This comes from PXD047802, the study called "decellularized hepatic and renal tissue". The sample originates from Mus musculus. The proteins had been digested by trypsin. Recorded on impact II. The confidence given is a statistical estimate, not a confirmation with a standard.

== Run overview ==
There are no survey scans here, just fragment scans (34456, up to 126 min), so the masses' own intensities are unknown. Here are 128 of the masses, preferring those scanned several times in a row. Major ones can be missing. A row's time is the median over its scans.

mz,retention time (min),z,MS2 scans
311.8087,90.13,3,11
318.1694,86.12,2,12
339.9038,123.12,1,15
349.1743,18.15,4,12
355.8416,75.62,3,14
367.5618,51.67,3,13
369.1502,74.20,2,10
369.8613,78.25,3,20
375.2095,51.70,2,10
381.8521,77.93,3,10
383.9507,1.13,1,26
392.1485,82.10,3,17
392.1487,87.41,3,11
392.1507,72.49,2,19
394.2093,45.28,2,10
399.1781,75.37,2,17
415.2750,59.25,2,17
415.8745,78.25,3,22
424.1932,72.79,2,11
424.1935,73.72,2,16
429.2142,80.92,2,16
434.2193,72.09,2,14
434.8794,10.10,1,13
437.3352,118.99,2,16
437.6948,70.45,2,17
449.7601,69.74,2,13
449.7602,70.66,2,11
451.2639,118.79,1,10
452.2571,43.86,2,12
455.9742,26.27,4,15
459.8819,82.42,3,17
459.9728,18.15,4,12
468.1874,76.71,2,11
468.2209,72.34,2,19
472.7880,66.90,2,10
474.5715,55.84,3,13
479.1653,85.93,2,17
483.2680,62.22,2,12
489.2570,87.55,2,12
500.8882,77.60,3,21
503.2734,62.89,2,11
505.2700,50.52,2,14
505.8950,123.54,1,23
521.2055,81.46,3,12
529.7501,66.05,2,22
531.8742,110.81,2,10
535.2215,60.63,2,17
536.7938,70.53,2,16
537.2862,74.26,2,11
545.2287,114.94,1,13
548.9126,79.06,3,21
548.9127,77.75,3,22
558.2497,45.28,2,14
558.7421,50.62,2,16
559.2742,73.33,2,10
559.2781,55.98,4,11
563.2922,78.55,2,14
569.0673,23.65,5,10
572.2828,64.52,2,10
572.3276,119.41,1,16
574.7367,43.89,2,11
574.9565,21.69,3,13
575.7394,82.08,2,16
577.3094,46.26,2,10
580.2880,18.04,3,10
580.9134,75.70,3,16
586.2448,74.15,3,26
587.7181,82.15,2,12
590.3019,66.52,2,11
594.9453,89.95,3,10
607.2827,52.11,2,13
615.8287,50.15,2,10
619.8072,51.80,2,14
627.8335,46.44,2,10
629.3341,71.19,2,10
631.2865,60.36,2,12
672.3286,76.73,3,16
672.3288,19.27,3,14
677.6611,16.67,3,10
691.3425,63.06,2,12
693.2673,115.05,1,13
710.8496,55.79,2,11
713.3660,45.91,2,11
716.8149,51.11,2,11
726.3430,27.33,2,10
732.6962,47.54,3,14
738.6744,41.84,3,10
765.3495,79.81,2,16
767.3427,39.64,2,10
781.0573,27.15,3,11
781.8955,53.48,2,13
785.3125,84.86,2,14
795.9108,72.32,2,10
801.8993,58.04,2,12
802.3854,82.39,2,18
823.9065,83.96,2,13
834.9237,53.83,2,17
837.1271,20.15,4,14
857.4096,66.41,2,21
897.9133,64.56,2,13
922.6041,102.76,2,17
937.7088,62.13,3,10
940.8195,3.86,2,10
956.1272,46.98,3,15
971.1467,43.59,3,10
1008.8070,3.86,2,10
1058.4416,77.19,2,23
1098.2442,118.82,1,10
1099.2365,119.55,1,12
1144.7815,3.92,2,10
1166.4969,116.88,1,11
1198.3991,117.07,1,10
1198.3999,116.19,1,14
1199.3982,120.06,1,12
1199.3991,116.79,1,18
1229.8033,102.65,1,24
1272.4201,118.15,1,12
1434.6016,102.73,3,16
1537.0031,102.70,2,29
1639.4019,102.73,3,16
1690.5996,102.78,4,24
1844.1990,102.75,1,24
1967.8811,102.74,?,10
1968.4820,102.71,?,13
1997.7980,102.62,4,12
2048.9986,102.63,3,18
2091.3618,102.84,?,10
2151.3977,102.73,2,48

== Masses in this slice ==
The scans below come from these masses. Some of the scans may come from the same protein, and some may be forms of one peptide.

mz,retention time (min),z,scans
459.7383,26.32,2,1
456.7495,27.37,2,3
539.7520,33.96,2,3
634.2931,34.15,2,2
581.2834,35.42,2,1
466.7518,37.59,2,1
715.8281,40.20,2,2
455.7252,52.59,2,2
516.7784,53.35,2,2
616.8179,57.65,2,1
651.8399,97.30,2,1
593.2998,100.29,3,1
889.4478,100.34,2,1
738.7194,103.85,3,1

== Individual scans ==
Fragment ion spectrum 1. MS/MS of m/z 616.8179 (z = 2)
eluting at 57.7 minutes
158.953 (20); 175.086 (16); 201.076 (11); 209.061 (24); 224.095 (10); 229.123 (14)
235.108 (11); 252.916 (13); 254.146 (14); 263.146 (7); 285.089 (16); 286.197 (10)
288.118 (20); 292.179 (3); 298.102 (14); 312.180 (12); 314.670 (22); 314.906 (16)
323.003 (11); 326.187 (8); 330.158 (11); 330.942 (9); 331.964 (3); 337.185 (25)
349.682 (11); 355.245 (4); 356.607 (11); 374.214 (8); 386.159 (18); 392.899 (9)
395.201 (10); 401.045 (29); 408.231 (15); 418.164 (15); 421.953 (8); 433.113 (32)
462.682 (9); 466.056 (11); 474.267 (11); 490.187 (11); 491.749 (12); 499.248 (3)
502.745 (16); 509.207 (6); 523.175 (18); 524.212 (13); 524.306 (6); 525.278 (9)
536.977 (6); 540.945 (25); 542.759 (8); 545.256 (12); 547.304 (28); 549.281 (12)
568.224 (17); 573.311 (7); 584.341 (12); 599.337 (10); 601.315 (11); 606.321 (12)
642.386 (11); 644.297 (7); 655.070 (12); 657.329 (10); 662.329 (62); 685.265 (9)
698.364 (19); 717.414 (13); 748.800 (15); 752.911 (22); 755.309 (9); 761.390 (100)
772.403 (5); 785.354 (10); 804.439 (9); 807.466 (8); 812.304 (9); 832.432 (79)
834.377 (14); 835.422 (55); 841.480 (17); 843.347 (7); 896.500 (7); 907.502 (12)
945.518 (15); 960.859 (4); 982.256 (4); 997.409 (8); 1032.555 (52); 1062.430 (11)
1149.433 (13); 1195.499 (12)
Assignment: AESLAVDWVSR, 99%
From: Low-density lipoprotein receptor-related protein 2 (Lrp2, A2ARV4)
What each peak is: b(3) at 288.118; y(4) at 547.304; y(5) at 662.329; y(6) at 761.390; y(7) at 832.432; y(8) at 945.518; y(9) at 1032.555

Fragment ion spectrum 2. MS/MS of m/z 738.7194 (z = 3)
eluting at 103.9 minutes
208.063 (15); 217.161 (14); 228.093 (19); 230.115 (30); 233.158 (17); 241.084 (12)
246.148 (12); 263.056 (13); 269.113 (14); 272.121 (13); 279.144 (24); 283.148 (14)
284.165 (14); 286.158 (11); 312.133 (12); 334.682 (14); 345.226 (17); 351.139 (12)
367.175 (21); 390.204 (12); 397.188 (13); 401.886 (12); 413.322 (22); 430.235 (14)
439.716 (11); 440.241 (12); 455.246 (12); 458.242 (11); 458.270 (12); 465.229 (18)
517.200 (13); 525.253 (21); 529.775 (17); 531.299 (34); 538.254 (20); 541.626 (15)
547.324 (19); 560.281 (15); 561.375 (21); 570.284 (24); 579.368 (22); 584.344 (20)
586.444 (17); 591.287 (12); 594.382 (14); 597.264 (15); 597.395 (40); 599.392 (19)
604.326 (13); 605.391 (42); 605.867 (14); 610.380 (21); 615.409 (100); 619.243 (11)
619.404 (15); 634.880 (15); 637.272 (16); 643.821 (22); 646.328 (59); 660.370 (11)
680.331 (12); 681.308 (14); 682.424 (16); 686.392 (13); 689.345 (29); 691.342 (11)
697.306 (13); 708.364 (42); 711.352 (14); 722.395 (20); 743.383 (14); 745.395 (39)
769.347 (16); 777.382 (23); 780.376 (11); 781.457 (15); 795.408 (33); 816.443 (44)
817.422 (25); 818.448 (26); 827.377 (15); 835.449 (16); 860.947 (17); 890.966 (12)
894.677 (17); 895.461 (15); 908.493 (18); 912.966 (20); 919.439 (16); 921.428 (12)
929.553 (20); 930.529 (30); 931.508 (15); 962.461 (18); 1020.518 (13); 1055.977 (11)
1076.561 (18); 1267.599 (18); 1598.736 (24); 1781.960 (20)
Assignment: VVHDSGLSLTEM(ox)IAVDWIGR, 90%
From: Low-density lipoprotein receptor-related protein 2 (Lrp2, A2ARV4)
What each peak is: y(3) at 345.226; y(9)-H2O²⁺ at 529.775; y(4) at 531.299; b(5) at 538.254; y(5) at 646.328; b(7) at 708.364; y(6) at 745.395; b(8)-H2O at 777.382; b(8) at 795.408; y(7) at 816.443; b(9) at 908.493; b(19)²⁺ at 1020.518; y(9) at 1076.561; b(12)-H2O at 1267.599

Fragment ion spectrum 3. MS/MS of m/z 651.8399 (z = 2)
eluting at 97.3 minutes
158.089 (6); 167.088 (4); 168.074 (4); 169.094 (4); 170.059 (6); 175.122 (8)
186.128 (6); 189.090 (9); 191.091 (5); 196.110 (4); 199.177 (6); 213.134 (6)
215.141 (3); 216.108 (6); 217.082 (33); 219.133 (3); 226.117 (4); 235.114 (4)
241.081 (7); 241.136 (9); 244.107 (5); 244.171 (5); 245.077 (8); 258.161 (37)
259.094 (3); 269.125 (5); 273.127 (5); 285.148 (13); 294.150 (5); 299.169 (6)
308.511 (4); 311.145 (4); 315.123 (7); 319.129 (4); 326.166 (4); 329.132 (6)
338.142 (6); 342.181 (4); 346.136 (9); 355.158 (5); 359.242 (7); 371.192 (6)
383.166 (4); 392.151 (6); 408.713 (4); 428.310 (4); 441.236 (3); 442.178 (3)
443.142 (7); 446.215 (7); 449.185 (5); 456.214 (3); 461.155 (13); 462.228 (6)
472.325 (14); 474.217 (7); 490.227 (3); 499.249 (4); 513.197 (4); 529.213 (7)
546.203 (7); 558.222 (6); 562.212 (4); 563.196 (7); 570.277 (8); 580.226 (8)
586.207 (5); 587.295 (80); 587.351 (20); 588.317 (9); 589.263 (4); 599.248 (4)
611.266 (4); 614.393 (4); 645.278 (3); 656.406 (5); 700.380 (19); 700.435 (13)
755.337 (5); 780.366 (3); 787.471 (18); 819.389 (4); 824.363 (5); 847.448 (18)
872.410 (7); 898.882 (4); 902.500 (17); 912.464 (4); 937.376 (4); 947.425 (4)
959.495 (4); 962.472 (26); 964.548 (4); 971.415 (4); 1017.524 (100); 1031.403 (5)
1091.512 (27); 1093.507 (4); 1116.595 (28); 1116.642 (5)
Assignment: WVDDSLDIIAR, 99%
From: Low-density lipoprotein receptor-related protein 2 (Lrp2, A2ARV4)
What each peak is: y(1) at 175.122; a(2) at 258.161; y(3) at 359.242; y(4) at 472.325; y(5) at 587.351; y(6) at 700.435; y(7) at 787.471; y(8) at 902.500; y(9) at 1017.524; y(10) at 1116.595

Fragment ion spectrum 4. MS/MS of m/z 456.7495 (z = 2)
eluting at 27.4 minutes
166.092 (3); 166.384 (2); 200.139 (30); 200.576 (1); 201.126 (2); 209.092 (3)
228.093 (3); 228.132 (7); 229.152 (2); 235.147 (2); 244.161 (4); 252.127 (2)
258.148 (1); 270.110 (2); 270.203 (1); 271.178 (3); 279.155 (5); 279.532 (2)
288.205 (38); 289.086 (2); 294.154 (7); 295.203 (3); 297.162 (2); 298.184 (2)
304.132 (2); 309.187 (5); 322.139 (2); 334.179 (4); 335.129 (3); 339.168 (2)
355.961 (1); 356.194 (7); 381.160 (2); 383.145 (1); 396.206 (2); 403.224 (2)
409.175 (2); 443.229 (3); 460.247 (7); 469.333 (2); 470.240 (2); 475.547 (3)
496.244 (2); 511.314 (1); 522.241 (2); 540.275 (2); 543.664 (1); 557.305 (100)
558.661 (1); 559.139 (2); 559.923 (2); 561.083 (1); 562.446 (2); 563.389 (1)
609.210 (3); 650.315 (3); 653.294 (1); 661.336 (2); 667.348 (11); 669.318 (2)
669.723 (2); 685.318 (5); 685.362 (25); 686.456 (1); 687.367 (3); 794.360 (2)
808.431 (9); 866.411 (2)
Assignment: GVAQPGLDR, 90%
From: Glutamine rich 2 (Qrich2, A0A140LIY9)
What each peak is: a(3) at 200.139; b(3) at 228.132; y(5)²⁺ at 279.155; y(6)-H2O²⁺ at 334.179; b(4)-NH3 at 339.168; b(4) at 356.194; y(3) at 403.224; y(4)-NH3 at 443.229; y(4) at 460.247; y(5)-NH3 at 540.275; y(5) at 557.305; y(6)-H2O at 667.348; y(6) at 685.362

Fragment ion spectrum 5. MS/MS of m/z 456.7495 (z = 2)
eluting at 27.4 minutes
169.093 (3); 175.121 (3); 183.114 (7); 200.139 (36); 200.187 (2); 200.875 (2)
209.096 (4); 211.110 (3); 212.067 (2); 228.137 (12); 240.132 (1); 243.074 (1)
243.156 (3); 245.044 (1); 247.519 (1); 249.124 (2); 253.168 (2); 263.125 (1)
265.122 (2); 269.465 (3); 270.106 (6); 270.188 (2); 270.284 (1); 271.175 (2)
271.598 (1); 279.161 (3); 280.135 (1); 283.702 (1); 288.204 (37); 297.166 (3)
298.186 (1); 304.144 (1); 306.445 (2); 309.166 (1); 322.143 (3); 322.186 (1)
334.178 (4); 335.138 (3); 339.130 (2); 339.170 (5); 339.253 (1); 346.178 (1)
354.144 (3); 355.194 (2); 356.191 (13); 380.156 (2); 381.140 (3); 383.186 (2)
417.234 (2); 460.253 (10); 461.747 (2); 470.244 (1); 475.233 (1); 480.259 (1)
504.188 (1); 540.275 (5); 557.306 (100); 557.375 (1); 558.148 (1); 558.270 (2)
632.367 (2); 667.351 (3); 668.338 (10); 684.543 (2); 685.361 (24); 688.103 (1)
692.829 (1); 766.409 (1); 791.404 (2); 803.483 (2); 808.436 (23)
The same precursor as scan 4 and at about the same time. Recurring here: that scan's b(3), b(4), y(4), y(5), y(5)²⁺ and y(6).
Assignment: GVAQPGLDR, 80%; or GVAQPGDLR, 5%
From: Glutamine rich 2 (Qrich2, A0A140LIY9), if the peptide is right
What each peak is (first sequence): y(1) at 175.121; a(3) at 200.139; b(3) at 228.137; y(5)²⁺ at 279.161; y(6)-H2O²⁺ at 334.178; b(4)-NH3 at 339.170; b(4) at 356.191; y(4) at 460.253; y(5)-NH3 at 540.275; y(5) at 557.306; y(6)-H2O at 667.351; y(6)-NH3 at 668.338; y(6) at 685.361

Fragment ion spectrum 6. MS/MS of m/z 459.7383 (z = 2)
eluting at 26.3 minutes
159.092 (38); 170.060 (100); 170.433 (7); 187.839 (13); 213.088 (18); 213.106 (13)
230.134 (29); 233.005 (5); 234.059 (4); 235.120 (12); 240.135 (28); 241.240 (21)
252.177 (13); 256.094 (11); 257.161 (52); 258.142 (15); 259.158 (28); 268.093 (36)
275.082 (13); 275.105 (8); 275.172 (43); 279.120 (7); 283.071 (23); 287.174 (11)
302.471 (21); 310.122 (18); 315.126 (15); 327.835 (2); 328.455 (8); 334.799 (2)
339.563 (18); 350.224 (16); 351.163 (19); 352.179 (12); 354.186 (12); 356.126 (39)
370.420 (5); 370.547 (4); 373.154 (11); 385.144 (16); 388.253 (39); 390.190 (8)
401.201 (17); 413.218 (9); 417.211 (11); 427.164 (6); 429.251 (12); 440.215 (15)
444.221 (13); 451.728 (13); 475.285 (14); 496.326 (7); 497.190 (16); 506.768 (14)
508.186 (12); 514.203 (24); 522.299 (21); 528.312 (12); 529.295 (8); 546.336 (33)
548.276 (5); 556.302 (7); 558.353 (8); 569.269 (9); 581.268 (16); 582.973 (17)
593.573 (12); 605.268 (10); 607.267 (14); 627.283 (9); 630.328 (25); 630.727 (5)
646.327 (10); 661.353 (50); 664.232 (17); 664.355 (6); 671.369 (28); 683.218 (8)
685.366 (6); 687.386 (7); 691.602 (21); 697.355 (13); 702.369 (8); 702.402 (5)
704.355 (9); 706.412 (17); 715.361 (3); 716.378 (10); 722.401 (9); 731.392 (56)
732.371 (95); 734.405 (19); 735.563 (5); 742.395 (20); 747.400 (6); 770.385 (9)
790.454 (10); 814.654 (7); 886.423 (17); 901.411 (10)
Assignment: WADASLQK, 85%; or none of these, 15%
From: Low-density lipoprotein receptor-related protein 2 (Lrp2, A2ARV4)
What each peak is: immonium W at 159.092; y(2)-H2O at 257.161; y(2)-NH3 at 258.142; y(2) at 275.172; b(3) at 373.154; y(3) at 388.253; y(4) at 475.285; y(5)-H2O at 528.312; y(5)-NH3 at 529.295; y(6) at 661.353; y(7)-NH3 at 715.361

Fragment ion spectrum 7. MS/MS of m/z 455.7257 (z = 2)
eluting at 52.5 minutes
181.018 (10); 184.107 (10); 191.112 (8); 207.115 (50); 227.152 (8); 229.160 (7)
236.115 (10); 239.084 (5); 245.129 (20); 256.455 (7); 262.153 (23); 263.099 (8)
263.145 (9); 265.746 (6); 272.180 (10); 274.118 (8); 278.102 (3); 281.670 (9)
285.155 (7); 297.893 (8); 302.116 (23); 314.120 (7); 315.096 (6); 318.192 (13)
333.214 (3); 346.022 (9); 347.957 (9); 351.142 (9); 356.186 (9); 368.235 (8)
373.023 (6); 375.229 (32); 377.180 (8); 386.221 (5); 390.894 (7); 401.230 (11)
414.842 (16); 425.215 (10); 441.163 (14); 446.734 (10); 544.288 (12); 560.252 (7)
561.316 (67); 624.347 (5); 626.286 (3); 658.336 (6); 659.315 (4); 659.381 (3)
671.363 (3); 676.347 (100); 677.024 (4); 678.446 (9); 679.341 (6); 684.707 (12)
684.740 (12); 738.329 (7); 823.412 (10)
Assignment: SFDWISR, 99%
From: Low-density lipoprotein receptor-related protein 2 (Lrp2, A2ARV4)
What each peak is: a(2) at 207.115; y(2)-NH3 at 245.129; y(2) at 262.153; int DW-CO at 274.118; int DW at 302.116; y(3) at 375.229; y(4)-NH3 at 544.288; y(4) at 561.316; y(5)-H2O at 658.336; y(5)-NH3 at 659.315; y(5) at 676.347; y(6) at 823.412

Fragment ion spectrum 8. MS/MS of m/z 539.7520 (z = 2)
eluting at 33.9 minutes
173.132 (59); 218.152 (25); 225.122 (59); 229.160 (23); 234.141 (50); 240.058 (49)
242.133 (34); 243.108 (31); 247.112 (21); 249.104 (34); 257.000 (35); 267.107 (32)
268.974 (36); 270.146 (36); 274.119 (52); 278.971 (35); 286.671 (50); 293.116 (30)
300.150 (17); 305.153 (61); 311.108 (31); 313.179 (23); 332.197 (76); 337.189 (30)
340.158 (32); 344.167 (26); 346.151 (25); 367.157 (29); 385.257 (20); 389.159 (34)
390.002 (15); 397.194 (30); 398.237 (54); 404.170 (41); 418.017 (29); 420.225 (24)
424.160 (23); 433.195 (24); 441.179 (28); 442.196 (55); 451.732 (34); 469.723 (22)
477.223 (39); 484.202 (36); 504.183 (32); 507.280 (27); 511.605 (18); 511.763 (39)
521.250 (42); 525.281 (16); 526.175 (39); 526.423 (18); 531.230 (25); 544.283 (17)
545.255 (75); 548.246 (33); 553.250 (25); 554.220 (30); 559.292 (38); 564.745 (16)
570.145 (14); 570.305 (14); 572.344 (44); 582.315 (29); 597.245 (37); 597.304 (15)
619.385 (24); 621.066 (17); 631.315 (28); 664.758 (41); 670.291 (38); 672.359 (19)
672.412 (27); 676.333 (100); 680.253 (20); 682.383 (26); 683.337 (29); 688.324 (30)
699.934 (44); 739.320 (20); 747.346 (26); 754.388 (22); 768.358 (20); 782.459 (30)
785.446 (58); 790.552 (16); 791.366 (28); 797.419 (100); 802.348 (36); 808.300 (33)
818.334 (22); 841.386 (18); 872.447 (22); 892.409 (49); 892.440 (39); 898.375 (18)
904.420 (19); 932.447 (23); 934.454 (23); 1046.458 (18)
Assignment: WTDWGTNAK, 65%; or none of these, 35%
From: Low-density lipoprotein receptor-related protein 2 (Lrp2, A2ARV4), if the peptide is right
What each peak is: y(2) at 218.152; y(3) at 332.197; p-NH3²⁺ at 531.230; y(6) at 676.333; y(7) at 791.366; y(8) at 892.409

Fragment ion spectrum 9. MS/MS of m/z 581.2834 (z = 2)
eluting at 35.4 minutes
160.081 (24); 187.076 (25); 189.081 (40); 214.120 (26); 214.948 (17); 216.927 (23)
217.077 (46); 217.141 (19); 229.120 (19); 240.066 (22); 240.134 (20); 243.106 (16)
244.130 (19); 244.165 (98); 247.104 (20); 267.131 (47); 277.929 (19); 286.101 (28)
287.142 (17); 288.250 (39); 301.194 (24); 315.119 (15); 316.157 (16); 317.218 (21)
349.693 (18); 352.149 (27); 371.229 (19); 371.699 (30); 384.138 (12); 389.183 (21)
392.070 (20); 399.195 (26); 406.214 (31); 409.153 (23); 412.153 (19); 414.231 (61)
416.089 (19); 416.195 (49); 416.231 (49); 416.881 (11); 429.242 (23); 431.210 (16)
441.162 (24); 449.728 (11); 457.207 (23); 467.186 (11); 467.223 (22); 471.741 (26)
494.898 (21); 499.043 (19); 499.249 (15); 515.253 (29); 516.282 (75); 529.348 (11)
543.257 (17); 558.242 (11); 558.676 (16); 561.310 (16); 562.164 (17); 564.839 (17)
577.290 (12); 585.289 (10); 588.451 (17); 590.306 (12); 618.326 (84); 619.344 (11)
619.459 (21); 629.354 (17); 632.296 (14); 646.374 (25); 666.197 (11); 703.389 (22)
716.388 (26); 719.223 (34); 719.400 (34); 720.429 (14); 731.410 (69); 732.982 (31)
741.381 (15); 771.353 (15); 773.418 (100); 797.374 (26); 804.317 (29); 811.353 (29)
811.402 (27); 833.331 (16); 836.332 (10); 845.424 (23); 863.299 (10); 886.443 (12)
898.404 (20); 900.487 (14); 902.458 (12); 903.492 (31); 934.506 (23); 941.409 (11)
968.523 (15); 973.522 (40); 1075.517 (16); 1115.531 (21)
Assignment: SDWGSLSGQPK, 99%
From: Low-density lipoprotein receptor-related protein 2 (Lrp2, A2ARV4)
What each peak is: y(2) at 244.165; y(7)-H2O²⁺ at 349.693; y(4) at 429.242; y(9)-NH3²⁺ at 471.741; y(5)-NH3 at 499.249; y(5) at 516.282; y(6) at 629.354; y(7) at 716.388; y(8) at 773.418

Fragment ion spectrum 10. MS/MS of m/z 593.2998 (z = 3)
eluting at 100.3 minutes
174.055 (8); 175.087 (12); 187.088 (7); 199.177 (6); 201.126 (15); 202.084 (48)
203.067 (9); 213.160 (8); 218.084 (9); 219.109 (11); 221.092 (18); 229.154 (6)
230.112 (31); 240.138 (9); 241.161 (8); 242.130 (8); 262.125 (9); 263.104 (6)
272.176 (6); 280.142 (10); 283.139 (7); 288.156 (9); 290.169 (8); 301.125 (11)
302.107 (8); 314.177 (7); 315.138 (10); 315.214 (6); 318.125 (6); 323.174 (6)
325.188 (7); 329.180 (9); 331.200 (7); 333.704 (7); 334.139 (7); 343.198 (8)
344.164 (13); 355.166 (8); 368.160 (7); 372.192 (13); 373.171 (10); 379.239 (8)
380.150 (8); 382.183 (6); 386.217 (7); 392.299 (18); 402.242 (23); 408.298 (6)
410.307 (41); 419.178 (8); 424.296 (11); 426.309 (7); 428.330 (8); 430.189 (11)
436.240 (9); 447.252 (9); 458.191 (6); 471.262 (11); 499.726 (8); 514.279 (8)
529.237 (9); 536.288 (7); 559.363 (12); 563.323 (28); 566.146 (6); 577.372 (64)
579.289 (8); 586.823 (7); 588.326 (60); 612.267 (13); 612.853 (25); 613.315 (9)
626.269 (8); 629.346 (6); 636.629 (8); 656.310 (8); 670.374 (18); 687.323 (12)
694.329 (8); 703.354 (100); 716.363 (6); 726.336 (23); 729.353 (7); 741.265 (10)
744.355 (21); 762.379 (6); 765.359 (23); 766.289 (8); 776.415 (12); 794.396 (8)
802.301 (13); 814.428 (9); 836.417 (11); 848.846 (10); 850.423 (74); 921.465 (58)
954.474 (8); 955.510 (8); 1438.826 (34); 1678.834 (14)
Assignment: SNIGVTDGIAFDWINR, 99%
From: Low-density lipoprotein receptor-related protein 2 (Lrp2, A2ARV4)
What each peak is: b(2) at 202.084; int AFD at 334.139; b(4)-NH3 at 355.166; b(4) at 372.192; int GVTD at 373.171; y(3) at 402.242; b(5) at 471.262; y(4) at 588.326; b(7) at 687.323; y(5) at 703.354; a(8) at 716.363; b(8)-H2O at 726.336; b(8) at 744.355; y(6) at 850.423; y(7) at 921.465

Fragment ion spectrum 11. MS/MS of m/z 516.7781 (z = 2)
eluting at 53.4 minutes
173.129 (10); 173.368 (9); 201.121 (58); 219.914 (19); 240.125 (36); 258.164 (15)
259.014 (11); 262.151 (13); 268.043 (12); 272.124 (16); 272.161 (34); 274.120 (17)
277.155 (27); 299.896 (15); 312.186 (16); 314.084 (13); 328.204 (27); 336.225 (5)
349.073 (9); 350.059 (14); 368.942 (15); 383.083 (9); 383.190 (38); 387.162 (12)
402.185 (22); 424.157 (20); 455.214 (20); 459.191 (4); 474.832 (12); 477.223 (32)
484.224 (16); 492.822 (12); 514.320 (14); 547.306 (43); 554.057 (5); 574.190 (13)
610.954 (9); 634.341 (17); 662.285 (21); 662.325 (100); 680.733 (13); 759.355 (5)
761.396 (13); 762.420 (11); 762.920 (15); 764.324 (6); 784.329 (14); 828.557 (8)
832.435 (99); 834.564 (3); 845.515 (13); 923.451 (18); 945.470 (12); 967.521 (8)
Relative to scan 1, this peptide measures about 200.08 Da lighter. Shared peaks include that scan's y(4), y(5), y(6) and y(7).
Assignment: SLAVDWVSR, 99%
From: Low-density lipoprotein receptor-related protein 2 (Lrp2, A2ARV4)
What each peak is: a(2) at 173.129; b(2) at 201.121; y(2) at 262.151; b(3) at 272.161; y(4) at 547.306; y(5) at 662.325; y(6) at 761.396; y(7) at 832.435

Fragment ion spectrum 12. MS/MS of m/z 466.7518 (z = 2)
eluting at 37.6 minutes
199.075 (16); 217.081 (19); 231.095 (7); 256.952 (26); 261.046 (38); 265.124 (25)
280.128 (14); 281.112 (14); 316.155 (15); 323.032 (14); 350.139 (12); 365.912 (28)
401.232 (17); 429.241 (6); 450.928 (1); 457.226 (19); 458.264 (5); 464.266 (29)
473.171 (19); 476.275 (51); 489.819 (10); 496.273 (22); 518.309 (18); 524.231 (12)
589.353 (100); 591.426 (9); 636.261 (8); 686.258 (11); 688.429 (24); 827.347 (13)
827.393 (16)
Assignment: EDVIESIK, 65%; or none of these, 35%
From: Low-density lipoprotein receptor-related protein 2 (Lrp2, A2ARV4), if the peptide is right
What each peak is: a(2) at 217.081; a(3) at 316.155; b(4) at 457.226; y(4)-H2O at 458.264; y(4) at 476.275; y(5) at 589.353; y(6) at 688.429

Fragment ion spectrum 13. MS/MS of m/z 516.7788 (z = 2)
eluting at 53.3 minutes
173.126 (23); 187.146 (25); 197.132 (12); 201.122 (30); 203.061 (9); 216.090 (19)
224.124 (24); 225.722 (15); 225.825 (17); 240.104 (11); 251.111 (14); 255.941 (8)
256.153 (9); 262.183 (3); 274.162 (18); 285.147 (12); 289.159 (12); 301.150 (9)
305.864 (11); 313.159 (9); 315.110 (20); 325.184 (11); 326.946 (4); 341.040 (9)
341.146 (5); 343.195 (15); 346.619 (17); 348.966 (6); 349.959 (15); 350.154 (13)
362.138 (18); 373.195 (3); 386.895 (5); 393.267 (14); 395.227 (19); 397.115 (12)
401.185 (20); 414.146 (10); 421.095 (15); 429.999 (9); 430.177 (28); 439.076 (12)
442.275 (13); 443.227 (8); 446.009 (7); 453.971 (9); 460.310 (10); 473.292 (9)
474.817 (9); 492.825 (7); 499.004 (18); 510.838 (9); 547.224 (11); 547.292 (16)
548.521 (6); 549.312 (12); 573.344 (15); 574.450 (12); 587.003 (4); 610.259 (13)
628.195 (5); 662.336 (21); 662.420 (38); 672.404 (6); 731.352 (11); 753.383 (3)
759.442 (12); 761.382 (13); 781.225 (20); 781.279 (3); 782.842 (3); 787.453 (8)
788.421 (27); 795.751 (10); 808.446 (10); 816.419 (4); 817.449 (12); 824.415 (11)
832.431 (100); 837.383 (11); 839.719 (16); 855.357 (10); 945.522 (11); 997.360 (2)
The same precursor as scan 11 and at about the same time. The peaks in common include scan 11's b(2), y(5), y(6) and y(7).
Assignment: SLAVDWVSR, 98%
From: Low-density lipoprotein receptor-related protein 2 (Lrp2, A2ARV4)
What each peak is: a(2) at 173.126; b(2) at 201.122; y(4) at 547.292; y(5) at 662.336; b(7)-H2O at 753.383; y(6) at 761.382; y(7) at 832.431; y(8) at 945.522

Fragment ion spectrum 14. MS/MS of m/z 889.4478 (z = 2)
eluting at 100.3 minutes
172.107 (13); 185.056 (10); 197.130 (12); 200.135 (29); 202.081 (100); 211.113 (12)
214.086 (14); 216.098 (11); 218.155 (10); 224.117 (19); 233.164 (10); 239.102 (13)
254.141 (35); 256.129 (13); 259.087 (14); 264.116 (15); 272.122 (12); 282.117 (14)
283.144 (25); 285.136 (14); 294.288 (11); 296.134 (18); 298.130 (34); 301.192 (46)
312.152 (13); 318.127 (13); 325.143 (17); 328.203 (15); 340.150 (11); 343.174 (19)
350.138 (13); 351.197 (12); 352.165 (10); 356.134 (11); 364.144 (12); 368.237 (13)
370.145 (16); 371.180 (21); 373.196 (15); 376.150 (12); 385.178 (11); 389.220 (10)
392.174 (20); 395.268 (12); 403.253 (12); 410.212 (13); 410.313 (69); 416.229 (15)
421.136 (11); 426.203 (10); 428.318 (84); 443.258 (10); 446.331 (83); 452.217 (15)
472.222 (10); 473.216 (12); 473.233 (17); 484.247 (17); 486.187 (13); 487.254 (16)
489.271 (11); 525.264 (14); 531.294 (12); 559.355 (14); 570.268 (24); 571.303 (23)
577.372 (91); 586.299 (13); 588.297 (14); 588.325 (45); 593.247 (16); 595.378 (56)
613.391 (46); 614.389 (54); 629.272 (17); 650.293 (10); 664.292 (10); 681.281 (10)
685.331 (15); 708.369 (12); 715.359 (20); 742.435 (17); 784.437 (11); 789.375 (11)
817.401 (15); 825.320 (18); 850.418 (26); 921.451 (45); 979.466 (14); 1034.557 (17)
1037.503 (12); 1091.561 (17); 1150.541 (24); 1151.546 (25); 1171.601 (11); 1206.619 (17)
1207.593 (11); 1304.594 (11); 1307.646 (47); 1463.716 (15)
Same neutral mass as scan 10, at another charge and at about the same time. Recurring here: that scan's b(2), y(4), y(6) and y(7).
Assignment: SNIGVTDGIAFDWINR, 99%
From: Low-density lipoprotein receptor-related protein 2 (Lrp2, A2ARV4)
What each peak is: b(2)-NH3 at 185.056; b(2) at 202.081; y(4)-NH3 at 571.303; y(4) at 588.325; y(5)-H2O at 685.331; y(6) at 850.418; y(7) at 921.451; y(8) at 1034.557; y(9) at 1091.561; y(11) at 1307.646; y(13) at 1463.716

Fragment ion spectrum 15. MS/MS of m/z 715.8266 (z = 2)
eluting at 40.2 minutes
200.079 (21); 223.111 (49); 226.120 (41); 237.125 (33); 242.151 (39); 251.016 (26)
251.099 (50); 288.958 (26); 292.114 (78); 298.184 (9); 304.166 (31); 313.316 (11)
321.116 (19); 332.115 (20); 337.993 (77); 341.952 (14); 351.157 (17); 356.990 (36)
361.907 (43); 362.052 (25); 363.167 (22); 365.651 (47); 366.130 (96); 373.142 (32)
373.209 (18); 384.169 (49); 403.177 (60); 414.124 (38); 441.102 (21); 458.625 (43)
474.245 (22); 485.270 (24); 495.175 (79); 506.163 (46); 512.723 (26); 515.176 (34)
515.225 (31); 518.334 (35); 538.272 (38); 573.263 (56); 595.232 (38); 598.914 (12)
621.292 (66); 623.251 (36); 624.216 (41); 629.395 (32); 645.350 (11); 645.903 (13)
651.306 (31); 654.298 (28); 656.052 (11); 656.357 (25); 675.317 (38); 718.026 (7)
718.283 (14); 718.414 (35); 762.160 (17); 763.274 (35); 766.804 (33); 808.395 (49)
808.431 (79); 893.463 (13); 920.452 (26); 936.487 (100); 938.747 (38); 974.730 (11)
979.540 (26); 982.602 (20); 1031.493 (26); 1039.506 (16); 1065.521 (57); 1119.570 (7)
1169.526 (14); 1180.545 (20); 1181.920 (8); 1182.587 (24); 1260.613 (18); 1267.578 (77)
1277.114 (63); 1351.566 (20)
Assignment: YSDEQYEVIER, 99%
From: Low-density lipoprotein receptor-related protein 2 (Lrp2, A2ARV4)
What each peak is: a(2) at 223.111; b(2) at 251.099; y(2) at 304.166; b(3) at 366.130; b(4) at 495.175; y(5) at 645.350; y(6) at 808.431; y(7) at 936.487; y(8) at 1065.521; y(9) at 1180.545; y(10) at 1267.578

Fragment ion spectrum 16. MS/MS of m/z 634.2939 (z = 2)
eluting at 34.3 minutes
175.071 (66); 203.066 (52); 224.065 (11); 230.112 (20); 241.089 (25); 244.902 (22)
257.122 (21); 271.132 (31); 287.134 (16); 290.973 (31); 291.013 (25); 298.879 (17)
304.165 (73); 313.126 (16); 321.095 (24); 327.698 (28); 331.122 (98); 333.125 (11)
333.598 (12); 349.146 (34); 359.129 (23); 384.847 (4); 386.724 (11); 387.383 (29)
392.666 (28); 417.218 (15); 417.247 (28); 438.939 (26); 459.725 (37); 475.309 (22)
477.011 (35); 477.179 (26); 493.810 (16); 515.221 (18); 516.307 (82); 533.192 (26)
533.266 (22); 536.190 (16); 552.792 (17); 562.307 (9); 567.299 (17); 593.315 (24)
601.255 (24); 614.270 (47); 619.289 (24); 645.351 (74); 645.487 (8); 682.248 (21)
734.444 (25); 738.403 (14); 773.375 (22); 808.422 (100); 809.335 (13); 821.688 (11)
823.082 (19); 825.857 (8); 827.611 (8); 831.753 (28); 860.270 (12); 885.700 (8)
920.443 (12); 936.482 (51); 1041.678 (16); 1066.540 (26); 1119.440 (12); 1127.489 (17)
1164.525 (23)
Against scan 15, this peptide measures about 163.07 Da lighter. The peaks in common include that scan's y(2), y(5), y(6) and y(7). Moved by the same mass: scan 15's b(3) to 203.066 (b(2) here).
Assignment: SDEQYEVIER, 99%
From: Low-density lipoprotein receptor-related protein 2 (Lrp2, A2ARV4)
What each peak is: a(2) at 175.071; b(2) at 203.066; y(2)-NH3 at 287.134; y(2) at 304.165; y(3) at 417.247; y(4) at 516.307; y(8)²⁺ at 533.266; y(5) at 645.351; y(6) at 808.422; y(7) at 936.482

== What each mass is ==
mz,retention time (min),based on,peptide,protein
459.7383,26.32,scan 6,WADASLQK,Lrp2
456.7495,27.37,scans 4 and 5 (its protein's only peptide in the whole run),GVAQPGLDR,Qrich2 (rests on one peptide)
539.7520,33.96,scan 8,WTDWGTNAK (uncertain),"Lrp2, if the peptide is right"
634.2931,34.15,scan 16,SDEQYEVIER,Lrp2
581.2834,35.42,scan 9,SDWGSLSGQPK,Lrp2
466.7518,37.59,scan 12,EDVIESIK (uncertain),"Lrp2, if the peptide is right"
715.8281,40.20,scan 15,YSDEQYEVIER,Lrp2
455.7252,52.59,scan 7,SFDWISR,Lrp2
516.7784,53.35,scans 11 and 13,SLAVDWVSR,Lrp2
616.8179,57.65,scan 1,AESLAVDWVSR,Lrp2
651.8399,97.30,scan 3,WVDDSLDIIAR,Lrp2
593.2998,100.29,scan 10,SNIGVTDGIAFDWINR,Lrp2
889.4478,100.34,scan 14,SNIGVTDGIAFDWINR,Lrp2
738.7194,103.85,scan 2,VVHDSGLSLTEM(ox)IAVDWIGR,Lrp2

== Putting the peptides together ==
- Scans 1, 2, 3, 6, 7, 9, 10, 11, 13, 14, 15 and 16: 10 peptides of Low-density lipoprotein receptor-related protein 2 (Lrp2, A2ARV4). These scans cover residues 526-536, 789-795, 1503-1522, 1976-1986, 2251-2261, 2464-2479, 2568-2575 and 3274-3284 of its 4660 residues. Scans 8 and 12 may belong here too.